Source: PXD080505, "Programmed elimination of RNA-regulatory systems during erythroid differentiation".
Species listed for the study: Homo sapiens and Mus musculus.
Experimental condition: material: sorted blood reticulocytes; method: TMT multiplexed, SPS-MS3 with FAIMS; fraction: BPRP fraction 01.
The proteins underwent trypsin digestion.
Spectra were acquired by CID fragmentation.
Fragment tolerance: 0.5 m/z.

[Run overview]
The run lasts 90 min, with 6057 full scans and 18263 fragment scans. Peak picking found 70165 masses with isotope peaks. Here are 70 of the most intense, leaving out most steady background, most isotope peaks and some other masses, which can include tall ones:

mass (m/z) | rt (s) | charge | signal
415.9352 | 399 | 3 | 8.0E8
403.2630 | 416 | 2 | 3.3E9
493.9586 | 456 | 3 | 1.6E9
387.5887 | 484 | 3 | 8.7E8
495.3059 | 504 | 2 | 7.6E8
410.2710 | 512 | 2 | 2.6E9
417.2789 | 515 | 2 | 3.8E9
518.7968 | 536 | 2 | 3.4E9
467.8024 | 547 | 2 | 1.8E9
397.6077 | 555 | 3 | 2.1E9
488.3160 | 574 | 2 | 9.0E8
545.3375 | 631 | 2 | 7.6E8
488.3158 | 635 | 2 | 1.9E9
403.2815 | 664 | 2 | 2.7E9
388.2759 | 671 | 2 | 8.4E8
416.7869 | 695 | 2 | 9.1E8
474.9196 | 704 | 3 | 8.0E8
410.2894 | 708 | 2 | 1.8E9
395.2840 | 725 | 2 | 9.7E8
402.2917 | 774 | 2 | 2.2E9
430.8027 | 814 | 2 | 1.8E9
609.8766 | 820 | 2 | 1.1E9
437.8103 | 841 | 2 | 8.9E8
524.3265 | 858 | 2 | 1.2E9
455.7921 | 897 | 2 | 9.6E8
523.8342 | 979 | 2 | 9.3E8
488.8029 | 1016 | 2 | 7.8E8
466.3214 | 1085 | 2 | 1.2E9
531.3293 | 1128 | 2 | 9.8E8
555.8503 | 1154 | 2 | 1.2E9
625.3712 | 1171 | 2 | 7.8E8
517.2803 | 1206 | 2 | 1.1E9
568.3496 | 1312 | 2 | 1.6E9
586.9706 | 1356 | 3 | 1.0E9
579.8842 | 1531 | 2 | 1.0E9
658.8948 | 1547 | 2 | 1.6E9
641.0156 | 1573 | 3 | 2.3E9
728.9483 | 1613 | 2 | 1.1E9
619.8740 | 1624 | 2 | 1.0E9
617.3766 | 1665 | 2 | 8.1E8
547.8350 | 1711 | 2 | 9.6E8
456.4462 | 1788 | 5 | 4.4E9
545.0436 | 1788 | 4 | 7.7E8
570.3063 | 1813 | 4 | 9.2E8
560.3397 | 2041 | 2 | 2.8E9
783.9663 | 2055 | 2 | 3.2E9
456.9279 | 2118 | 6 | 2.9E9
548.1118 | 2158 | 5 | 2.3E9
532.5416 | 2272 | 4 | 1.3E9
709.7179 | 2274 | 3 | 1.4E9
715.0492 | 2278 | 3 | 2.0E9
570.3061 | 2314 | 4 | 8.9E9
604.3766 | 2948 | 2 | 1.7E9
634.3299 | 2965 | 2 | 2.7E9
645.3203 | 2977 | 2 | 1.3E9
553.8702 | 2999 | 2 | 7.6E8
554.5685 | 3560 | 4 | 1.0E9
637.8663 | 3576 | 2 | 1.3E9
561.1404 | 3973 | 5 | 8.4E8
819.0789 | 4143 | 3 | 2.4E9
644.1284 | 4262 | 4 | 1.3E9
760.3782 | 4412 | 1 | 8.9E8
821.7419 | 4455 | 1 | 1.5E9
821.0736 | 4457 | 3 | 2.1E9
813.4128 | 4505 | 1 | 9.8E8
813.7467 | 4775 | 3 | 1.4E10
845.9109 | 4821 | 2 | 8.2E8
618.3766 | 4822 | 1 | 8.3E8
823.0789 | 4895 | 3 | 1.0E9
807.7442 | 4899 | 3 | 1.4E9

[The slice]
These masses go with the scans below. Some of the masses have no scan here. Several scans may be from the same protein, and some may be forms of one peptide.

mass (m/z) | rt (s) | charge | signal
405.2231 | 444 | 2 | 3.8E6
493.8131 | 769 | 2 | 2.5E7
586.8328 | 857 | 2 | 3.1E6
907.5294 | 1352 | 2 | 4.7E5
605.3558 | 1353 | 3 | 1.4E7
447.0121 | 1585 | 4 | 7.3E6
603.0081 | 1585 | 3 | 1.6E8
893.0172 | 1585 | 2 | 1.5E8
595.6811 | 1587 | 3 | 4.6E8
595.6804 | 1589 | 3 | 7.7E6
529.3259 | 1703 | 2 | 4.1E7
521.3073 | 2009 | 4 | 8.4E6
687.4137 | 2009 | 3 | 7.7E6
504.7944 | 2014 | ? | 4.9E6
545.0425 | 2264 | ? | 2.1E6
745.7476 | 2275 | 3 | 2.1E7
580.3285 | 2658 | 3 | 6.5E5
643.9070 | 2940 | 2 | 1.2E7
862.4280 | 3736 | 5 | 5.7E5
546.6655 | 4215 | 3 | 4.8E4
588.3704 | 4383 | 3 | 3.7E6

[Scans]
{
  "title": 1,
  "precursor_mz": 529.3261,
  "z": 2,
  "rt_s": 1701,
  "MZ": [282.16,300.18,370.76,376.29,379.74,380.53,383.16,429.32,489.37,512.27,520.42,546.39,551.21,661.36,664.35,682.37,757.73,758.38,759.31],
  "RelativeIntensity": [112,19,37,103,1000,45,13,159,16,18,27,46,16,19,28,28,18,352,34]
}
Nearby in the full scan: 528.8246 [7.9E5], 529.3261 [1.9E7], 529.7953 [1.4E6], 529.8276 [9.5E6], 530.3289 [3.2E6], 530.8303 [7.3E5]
Sequence: LSVPDGLK[TMT6plex]
Confidence: 99%
Also possible: none
Protein: Band 3 anion transport protein (Slc4a1, P04919)
Interpreted peaks: {"379.74": "y5++", "758.38": "y5", "429.32": "y6++", "282.16": "b3-H2O", "376.29": "y1", "546.39": "y3", "370.76": "y5-H2O++", "759.31": "y5 isotope", "682.37": "b7", "664.35": "b7-H2O", "520.42": "precursor-H2O++", "300.18": "b3", "512.27": "b5", "489.37": "y2"}

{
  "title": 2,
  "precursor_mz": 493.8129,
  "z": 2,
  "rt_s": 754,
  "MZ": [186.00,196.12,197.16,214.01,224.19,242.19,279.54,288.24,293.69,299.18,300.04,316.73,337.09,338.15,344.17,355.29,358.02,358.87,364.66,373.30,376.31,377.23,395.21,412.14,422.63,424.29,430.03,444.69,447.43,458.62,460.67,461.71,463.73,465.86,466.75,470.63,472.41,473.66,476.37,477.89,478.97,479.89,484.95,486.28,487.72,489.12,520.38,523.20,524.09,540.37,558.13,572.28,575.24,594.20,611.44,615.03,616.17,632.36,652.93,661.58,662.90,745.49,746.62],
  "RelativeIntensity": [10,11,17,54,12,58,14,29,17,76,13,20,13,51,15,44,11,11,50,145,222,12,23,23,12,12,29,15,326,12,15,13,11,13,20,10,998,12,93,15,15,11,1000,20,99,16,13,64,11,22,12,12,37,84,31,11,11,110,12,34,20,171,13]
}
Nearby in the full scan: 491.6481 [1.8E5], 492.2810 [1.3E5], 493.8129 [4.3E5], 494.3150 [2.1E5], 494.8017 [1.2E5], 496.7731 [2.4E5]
Sequence: QILGQAK[TMT6plex]
Confidence: 70%
Also possible: QIIGQAK[TMT6plex] (30%)
The I/L forms fit the peaks equally well.
Protein: Cytochrome c oxidase subunit NDUFA4 (Ndufa4, Q62425)
Interpreted peaks (first sequence): {"484.95": "precursor-H2O++", "447.43": "y2", "376.31": "y1", "745.49": "y5", "373.30": "y5++", "632.36": "y4", "242.19": "b2", "338.15": "b3-NH3", "355.29": "b3", "611.44": "b6", "430.03": "y6++", "395.21": "b4-NH3", "540.37": "b5", "746.62": "y5 isotope", "377.23": "y1 isotope"}

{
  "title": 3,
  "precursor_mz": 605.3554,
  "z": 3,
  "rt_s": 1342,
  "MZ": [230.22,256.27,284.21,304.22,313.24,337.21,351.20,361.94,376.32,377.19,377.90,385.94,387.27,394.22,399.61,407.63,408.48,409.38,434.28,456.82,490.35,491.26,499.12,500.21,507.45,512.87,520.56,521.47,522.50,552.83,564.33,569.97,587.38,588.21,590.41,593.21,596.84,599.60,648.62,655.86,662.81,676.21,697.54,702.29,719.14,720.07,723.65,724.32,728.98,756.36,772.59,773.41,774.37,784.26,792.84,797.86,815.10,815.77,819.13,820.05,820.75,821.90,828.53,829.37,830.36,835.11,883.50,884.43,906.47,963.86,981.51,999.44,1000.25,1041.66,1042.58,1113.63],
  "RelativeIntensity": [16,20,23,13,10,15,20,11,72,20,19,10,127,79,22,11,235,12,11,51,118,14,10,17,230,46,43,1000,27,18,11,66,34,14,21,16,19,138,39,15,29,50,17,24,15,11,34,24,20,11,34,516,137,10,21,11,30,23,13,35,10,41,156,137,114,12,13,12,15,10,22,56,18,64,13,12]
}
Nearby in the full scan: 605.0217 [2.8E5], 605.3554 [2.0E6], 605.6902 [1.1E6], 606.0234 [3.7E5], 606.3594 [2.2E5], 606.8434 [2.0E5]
Sequence: [TMT6plex]-K[TMT6plex]NNPEPWNK[TMT6plex]
Confidence: 99%
Also possible: none
Protein: Cytochrome c oxidase subunit NDUFA4 (Ndufa4, Q62425)
Interpreted peaks: {"521.47": "b5++", "773.41": "y4", "408.48": "b3++", "599.60": "precursor-H2O+++", "774.37": "y4 isotope", "387.27": "y4++", "490.35": "y2", "376.32": "y1", "569.97": "b6++", "1041.66": "b5", "999.44": "y6", "456.82": "b4++", "676.21": "y3", "587.38": "b1", "662.81": "b7++", "981.51": "y6-H2O", "351.20": "b2++", "377.19": "y1 isotope", "1000.25": "y6 isotope", "491.26": "y2 isotope", "588.21": "b1 isotope", "1042.58": "b5 isotope"}

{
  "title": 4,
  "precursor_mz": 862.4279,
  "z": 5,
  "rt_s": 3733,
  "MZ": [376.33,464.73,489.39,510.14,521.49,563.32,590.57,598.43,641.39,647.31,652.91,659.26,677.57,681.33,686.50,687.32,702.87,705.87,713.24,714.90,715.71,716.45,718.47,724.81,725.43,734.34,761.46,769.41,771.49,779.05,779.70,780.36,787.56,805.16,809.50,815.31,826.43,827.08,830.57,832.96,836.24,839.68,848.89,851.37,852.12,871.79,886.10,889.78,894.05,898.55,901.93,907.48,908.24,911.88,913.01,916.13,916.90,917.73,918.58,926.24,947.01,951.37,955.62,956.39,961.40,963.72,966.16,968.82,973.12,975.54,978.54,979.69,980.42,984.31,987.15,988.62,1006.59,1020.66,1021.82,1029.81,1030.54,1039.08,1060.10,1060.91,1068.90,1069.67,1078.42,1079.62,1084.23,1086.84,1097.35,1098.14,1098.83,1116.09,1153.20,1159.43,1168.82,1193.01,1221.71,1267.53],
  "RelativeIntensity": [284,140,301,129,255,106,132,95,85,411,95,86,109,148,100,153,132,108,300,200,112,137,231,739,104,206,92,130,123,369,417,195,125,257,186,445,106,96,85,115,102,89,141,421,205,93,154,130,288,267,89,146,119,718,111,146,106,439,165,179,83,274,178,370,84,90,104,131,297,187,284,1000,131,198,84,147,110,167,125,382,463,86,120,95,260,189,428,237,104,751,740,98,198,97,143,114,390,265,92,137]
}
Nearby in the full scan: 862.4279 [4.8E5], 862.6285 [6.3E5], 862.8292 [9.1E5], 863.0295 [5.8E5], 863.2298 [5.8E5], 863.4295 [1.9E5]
Sequence: unassigned

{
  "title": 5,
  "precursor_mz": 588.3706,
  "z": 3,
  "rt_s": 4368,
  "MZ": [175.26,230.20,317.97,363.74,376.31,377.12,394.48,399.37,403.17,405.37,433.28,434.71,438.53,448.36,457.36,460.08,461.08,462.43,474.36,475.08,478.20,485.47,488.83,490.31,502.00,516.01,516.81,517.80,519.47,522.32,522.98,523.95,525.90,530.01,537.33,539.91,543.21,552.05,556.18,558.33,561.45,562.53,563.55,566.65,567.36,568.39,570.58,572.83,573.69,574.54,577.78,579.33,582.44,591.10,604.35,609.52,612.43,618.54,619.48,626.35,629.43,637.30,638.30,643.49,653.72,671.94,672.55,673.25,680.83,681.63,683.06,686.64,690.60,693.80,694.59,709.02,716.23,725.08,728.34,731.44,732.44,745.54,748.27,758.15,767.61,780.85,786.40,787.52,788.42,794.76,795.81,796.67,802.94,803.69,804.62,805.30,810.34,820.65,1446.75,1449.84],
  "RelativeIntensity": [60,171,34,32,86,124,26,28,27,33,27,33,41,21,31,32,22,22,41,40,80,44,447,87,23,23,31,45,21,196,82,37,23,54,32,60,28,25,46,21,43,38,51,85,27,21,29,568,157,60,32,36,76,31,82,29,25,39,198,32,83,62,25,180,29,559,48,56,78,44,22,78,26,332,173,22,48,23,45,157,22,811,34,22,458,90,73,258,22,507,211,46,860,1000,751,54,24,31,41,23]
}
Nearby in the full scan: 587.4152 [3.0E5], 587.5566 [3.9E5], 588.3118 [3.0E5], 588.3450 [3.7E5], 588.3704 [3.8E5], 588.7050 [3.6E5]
Sequence: [TMT6plex]-FLEK[TMT6plex]PVLGFVR
Confidence: 99%
Also possible: none
Protein: Band 3 anion transport protein (Slc4a1, P04919)
Interpreted peaks: {"745.54": "b9++", "572.83": "y8++", "671.94": "b8++", "794.76": "b10++", "488.83": "b4++", "693.80": "y10++", "787.52": "y7", "619.48": "b3", "643.49": "b7++", "377.12": "b1", "490.31": "b2", "478.20": "y4", "175.26": "y1", "537.33": "b5++", "394.48": "y7++", "462.43": "a2", "788.42": "y7 isotope"}

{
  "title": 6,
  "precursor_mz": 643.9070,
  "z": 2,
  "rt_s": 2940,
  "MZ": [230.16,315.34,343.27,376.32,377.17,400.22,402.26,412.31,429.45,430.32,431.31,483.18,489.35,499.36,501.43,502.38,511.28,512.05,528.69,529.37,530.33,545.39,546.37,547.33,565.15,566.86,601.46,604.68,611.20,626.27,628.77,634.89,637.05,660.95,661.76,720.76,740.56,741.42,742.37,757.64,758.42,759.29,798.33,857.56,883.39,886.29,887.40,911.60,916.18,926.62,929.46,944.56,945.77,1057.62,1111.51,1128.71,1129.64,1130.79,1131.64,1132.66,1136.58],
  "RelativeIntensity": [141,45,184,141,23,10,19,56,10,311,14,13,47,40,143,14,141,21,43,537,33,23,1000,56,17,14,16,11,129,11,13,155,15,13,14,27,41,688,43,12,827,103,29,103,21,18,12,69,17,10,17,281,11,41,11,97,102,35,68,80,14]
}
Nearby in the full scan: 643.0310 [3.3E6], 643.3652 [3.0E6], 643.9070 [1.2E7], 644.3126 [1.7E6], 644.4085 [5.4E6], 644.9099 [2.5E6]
Against scan 1, the neutral mass is about 229.16 Da heavier. Shared peaks include scan 1's y1, y2, y3 and y5. Shifted by that mass: scan 1's b3 to 529.37, b5 to 741.42, b7 to 911.60.
Sequence: [TMT6plex]-LSVPDGLK[TMT6plex]
Confidence: 99%
Also possible: none
Protein: Band 3 anion transport protein (Slc4a1, P04919)
Interpreted peaks: {"546.37": "y3", "758.42": "y5", "741.42": "b5", "529.37": "b3", "430.32": "b2", "944.56": "y7", "343.27": "b1", "634.89": "precursor-H2O++", "501.43": "a3", "376.32": "y1", "511.28": "b3-H2O", "857.56": "y6", "759.29": "y5 isotope", "911.60": "b7", "547.33": "y3 isotope", "412.31": "b2-H2O", "489.35": "y2", "315.34": "a1", "742.37": "b5 isotope", "740.56": "y5-H2O", "530.33": "b3 isotope", "798.33": "b6", "377.17": "y1 isotope", "431.31": "b2 isotope"}

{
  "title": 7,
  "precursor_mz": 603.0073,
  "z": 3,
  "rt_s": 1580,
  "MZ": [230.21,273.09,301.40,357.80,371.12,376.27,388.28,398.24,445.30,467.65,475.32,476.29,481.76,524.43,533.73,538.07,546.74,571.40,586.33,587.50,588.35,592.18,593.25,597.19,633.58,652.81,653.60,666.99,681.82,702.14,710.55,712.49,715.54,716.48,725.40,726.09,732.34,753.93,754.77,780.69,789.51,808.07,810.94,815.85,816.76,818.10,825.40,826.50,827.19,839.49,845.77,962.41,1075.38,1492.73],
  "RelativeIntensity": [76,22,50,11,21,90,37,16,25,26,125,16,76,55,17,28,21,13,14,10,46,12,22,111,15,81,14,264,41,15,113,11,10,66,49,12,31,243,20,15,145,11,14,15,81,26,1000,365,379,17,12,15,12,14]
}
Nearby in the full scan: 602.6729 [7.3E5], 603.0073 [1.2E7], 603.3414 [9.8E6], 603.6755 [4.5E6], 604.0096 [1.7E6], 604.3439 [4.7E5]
Sequence: no peptide assigned

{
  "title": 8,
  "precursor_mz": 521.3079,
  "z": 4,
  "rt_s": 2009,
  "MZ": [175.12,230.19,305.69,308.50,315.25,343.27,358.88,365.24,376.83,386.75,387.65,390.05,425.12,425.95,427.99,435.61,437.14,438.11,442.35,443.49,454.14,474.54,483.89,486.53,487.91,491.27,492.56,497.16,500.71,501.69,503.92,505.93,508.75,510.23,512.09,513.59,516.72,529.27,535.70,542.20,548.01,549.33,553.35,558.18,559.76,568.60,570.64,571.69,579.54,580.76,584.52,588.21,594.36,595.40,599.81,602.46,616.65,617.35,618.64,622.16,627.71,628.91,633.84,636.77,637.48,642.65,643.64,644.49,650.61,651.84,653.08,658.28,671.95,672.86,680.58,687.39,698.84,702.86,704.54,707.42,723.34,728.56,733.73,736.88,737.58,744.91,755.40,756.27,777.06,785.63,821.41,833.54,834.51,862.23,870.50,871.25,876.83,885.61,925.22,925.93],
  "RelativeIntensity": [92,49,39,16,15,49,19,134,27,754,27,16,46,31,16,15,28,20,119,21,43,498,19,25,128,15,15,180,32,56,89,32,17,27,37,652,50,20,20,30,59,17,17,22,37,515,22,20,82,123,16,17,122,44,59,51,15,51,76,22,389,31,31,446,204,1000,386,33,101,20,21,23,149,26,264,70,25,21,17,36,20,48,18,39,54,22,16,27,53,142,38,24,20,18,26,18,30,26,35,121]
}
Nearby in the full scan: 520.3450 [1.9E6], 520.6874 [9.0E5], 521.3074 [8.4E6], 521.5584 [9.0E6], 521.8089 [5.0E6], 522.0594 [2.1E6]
Sequence: no reliable match

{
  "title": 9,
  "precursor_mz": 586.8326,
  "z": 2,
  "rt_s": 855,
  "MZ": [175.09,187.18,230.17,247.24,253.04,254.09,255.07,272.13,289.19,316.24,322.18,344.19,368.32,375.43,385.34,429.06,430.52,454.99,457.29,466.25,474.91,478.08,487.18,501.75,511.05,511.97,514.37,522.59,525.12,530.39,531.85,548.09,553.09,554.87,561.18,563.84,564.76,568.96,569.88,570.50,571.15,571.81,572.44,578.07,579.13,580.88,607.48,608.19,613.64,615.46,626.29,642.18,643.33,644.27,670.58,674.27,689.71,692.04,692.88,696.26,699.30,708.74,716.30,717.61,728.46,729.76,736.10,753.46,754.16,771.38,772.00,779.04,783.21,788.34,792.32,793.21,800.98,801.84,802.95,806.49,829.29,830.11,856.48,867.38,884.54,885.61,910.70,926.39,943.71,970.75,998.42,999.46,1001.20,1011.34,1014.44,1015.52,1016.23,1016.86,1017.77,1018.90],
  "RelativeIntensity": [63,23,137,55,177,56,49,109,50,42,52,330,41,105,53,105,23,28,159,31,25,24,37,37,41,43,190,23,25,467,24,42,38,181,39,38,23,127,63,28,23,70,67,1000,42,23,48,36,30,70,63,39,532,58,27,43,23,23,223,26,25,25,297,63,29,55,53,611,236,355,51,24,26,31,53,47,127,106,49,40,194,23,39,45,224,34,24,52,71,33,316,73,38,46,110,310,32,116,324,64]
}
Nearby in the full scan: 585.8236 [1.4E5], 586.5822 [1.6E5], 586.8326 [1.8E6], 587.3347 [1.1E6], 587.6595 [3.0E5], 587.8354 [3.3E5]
Sequence: [TMT6plex]-NIGEQLNR
Confidence: 99%
Also possible: none
Protein: TRAF family member-associated NF-kappa-B activator (Tank, P70347)
Interpreted peaks: {"578.07": "precursor-H2O++", "753.46": "b5-H2O", "643.33": "b4", "530.39": "y4", "771.38": "b5", "344.19": "b1", "998.42": "b7", "716.30": "y6", "884.54": "b6", "829.29": "y7", "514.37": "b3", "457.29": "b2", "272.13": "y2-NH3", "429.06": "a2", "999.46": "b7 isotope", "626.29": "b4-NH3", "175.09": "y1", "644.27": "b4 isotope", "289.19": "y2", "316.24": "a1", "885.61": "b6 isotope", "830.11": "y7 isotope"}

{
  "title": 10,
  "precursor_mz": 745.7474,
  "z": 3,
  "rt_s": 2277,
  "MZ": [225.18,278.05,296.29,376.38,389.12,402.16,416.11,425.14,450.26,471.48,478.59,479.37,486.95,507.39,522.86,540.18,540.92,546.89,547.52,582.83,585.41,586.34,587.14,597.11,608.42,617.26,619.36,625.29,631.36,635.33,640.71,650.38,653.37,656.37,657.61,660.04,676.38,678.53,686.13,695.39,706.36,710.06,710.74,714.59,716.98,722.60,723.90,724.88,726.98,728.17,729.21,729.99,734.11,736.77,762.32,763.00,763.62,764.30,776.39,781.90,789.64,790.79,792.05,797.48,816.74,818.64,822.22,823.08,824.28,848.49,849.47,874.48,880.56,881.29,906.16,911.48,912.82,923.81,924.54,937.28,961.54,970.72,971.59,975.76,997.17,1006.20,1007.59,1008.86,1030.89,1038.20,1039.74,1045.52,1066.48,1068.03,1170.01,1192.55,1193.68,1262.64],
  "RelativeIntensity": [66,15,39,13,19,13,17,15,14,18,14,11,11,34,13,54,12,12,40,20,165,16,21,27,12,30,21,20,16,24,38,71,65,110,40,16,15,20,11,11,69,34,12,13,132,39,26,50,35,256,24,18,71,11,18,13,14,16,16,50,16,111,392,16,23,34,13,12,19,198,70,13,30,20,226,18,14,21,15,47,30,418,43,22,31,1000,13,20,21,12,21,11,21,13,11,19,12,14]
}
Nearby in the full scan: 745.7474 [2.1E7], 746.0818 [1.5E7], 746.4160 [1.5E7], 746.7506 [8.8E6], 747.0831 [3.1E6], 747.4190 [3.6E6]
Sequence: SHAEDLGNLEGVK[TMT6plex]PAVLTR
Confidence: 99%
Also possible: none
Protein: Band 3 anion transport protein (Slc4a1, P04919)
Interpreted peaks: {"1006.20": "y17++", "970.72": "y16++", "792.05": "y13++", "906.16": "y15++", "848.49": "y14++", "585.41": "y9++", "716.98": "y18+++", "790.79": "b13++", "656.37": "y6", "225.18": "b2", "653.37": "b6", "540.18": "b5", "937.28": "b9", "296.29": "b3", "507.39": "y7++", "635.33": "b6-H2O", "1066.48": "b10"}

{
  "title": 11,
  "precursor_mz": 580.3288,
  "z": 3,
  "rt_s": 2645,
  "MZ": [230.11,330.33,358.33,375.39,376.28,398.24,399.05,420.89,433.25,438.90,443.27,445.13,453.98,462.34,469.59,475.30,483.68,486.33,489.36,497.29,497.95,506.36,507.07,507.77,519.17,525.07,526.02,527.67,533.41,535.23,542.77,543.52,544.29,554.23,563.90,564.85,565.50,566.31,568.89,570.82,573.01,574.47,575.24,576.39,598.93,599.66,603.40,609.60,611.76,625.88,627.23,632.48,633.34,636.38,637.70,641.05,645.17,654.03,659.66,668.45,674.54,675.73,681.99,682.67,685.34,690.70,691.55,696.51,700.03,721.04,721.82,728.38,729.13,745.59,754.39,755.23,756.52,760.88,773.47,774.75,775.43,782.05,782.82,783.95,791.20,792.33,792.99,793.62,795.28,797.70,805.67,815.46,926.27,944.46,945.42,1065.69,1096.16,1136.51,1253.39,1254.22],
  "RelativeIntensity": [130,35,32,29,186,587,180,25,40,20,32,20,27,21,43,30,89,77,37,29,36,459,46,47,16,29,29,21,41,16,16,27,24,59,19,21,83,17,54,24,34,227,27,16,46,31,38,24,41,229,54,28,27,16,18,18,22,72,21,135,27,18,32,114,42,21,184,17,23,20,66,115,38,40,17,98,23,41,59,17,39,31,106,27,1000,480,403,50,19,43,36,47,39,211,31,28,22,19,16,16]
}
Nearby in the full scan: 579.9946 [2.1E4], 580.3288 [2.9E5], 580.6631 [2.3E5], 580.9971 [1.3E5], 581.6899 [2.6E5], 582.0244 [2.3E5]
Sequence: no reliable match

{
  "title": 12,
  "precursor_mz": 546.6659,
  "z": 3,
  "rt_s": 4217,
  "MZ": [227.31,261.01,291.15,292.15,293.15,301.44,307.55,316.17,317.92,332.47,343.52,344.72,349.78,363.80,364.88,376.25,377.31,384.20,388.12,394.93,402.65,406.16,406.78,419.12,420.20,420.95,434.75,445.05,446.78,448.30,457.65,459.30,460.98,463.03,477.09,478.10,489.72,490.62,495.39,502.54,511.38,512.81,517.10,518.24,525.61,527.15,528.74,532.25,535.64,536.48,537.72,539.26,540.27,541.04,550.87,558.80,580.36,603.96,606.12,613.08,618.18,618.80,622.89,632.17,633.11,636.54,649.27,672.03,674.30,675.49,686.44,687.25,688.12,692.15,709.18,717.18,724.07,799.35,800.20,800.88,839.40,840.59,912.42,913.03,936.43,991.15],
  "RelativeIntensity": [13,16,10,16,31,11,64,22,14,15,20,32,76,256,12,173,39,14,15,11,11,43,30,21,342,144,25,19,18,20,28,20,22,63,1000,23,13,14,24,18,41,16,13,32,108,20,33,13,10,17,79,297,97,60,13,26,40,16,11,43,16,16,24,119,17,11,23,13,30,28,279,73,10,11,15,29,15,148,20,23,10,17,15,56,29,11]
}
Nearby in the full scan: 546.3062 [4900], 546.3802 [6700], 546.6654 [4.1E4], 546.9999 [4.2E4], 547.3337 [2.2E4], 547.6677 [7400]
Sequence: [TMT6plex]-M[Oxidation]VHILLFYK[TMT6plex]
Confidence: 98%
Also possible: none
Protein: 26S proteasome non-ATPase regulatory subunit 10 (Psmd10, Q9Z2X2)
Interpreted peaks: {"477.09": "b6++", "420.20": "b5++", "539.26": "y2", "686.44": "y3", "363.80": "b4++", "376.25": "y1", "799.35": "y4", "632.17": "b8++", "540.27": "y2 isotope", "687.25": "y3 isotope", "800.20": "y4 isotope"}

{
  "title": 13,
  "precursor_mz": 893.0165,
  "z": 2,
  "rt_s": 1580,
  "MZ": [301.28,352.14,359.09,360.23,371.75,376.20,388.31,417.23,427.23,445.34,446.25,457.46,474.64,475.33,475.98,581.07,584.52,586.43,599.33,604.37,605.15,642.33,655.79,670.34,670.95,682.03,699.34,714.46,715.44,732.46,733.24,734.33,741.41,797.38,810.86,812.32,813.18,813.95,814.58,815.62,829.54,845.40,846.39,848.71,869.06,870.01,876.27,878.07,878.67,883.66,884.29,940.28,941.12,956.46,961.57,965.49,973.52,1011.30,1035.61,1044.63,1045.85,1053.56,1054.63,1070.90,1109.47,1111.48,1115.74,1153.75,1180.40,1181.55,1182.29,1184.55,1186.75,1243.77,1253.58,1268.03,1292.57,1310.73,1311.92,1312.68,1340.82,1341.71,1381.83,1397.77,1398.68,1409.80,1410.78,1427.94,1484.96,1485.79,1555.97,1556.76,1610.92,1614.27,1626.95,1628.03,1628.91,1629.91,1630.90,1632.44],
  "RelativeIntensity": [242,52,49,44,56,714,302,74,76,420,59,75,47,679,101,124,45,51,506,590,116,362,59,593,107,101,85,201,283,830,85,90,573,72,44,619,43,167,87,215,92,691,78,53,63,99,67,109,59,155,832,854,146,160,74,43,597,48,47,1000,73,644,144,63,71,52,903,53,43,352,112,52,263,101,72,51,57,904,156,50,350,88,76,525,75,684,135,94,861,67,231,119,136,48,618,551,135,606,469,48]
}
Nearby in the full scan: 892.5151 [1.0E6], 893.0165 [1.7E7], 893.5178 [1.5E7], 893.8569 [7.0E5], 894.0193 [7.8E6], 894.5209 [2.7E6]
Sequence: [TMT6plex]-ASGPGAAAQIQEVK[TMT6plex]
Confidence: 99%
Also possible: none
Protein: Band 3 anion transport protein (Slc4a1, P04919)
Interpreted peaks: {"1044.63": "y7", "1310.73": "b12", "1115.74": "y8", "1484.96": "y13", "940.28": "b9", "884.29": "precursor-H2O++", "732.46": "y4", "376.20": "y1", "845.40": "y5", "1409.80": "b13", "475.33": "y2", "1053.56": "b10", "812.32": "b8", "973.52": "y6", "670.34": "b6", "604.37": "y3", "741.41": "b7", "1397.77": "y12", "599.33": "b5", "445.34": "b3", "642.33": "a6", "1181.55": "b11", "1340.82": "y11", "388.31": "b2", "715.44": "y4-NH3", "1186.75": "y9", "301.28": "b1", "714.46": "y4-H2O", "956.46": "y6-NH3", "1311.92": "b12 isotope", "941.12": "b9 isotope", "1054.63": "b10 isotope", "1410.78": "b13 isotope", "670.95": "y11++", "1243.77": "y10", "1341.71": "y11 isotope", "699.34": "y12++", "846.39": "y5 isotope", "1381.83": "a13", "427.23": "b3-H2O", "457.46": "y2-H2O", "1398.68": "y12 isotope", "417.23": "a3", "1485.79": "y13 isotope", "446.25": "b3 isotope", "1292.57": "b12-H2O", "586.43": "y3-H2O", "359.09": "y1-NH3", "1035.61": "b10-H2O", "813.18": "b8 isotope"}

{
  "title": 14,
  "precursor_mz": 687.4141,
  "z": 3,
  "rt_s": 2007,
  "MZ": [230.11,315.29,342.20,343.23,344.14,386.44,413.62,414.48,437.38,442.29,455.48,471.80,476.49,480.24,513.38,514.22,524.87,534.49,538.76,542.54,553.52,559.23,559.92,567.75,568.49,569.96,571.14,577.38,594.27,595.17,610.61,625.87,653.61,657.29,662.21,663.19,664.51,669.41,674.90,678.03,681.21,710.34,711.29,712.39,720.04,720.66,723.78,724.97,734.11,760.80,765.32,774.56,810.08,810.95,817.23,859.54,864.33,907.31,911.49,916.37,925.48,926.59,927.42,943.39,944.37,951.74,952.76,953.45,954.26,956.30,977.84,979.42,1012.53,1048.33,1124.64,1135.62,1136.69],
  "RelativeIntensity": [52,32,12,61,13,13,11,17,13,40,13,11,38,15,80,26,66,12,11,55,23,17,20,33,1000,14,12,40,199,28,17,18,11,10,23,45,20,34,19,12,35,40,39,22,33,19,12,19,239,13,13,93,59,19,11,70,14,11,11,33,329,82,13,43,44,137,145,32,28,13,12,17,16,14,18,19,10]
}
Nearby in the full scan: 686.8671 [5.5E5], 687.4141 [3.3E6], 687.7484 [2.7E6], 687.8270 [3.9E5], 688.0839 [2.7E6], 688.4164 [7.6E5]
Sequence: [TMT6plex]-IVAPISDSPK[TMT6plex]PPPQR
Confidence: 99%
Also possible: none
Protein: 6-phosphogluconolactonase (Pgls, Q9CQ60)
Interpreted peaks: {"568.49": "y8++", "925.48": "b7", "734.11": "b10++", "594.27": "y5", "951.74": "y6", "774.56": "y12++", "926.59": "b7 isotope", "513.38": "b3", "859.54": "y14++", "524.87": "y7++", "343.23": "b1", "810.08": "y13++", "577.38": "y5-NH3", "442.29": "b2", "476.49": "y6++", "669.41": "y10++", "315.29": "a1", "595.17": "y5 isotope", "514.22": "b3 isotope"}

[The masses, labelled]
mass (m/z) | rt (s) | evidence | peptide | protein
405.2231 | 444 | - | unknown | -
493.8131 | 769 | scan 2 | QILGQAK[TMT6plex] (I or L uncertain) | Ndufa4
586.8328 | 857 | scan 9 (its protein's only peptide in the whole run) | [TMT6plex]-NIGEQLNR | Tank (rests on one peptide)
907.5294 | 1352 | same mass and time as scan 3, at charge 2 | [TMT6plex]-K[TMT6plex]NNPEPWNK[TMT6plex] | Ndufa4
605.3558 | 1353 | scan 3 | [TMT6plex]-K[TMT6plex]NNPEPWNK[TMT6plex] | Ndufa4
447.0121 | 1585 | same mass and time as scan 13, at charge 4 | [TMT6plex]-ASGPGAAAQIQEVK[TMT6plex] | Slc4a1
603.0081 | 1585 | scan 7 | unknown | -
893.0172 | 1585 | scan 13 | [TMT6plex]-ASGPGAAAQIQEVK[TMT6plex] | Slc4a1
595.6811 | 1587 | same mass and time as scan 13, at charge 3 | [TMT6plex]-ASGPGAAAQIQEVK[TMT6plex] | Slc4a1
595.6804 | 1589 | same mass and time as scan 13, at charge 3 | [TMT6plex]-ASGPGAAAQIQEVK[TMT6plex] | Slc4a1
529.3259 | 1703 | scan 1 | LSVPDGLK[TMT6plex] | Slc4a1
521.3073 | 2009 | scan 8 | unknown | -
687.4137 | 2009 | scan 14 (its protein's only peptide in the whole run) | [TMT6plex]-IVAPISDSPK[TMT6plex]PPPQR | Pgls (rests on one peptide)
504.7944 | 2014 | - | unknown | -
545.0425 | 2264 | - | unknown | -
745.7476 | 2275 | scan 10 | SHAEDLGNLEGVK[TMT6plex]PAVLTR | Slc4a1
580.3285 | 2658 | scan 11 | unknown | -
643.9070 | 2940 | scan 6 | [TMT6plex]-LSVPDGLK[TMT6plex] | Slc4a1
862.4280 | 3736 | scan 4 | unknown | -
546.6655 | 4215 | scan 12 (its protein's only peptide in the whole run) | [TMT6plex]-M[Oxidation]VHILLFYK[TMT6plex] | Psmd10 (rests on one peptide)
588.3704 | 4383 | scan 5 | [TMT6plex]-FLEK[TMT6plex]PVLGFVR | Slc4a1

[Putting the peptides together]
- Scans 1, 5, 6, 10 and 13: 4 peptides of Band 3 anion transport protein (Slc4a1, P04919). These scans cover residues 176-194, 249-259, 650-657 and 762-775 of its 929 residues.
- Scans 2 and 3: 2 peptides of Cytochrome c oxidase subunit NDUFA4 (Ndufa4, Q62425). These scans cover residues 4-10 and 48-56 of its 82 residues.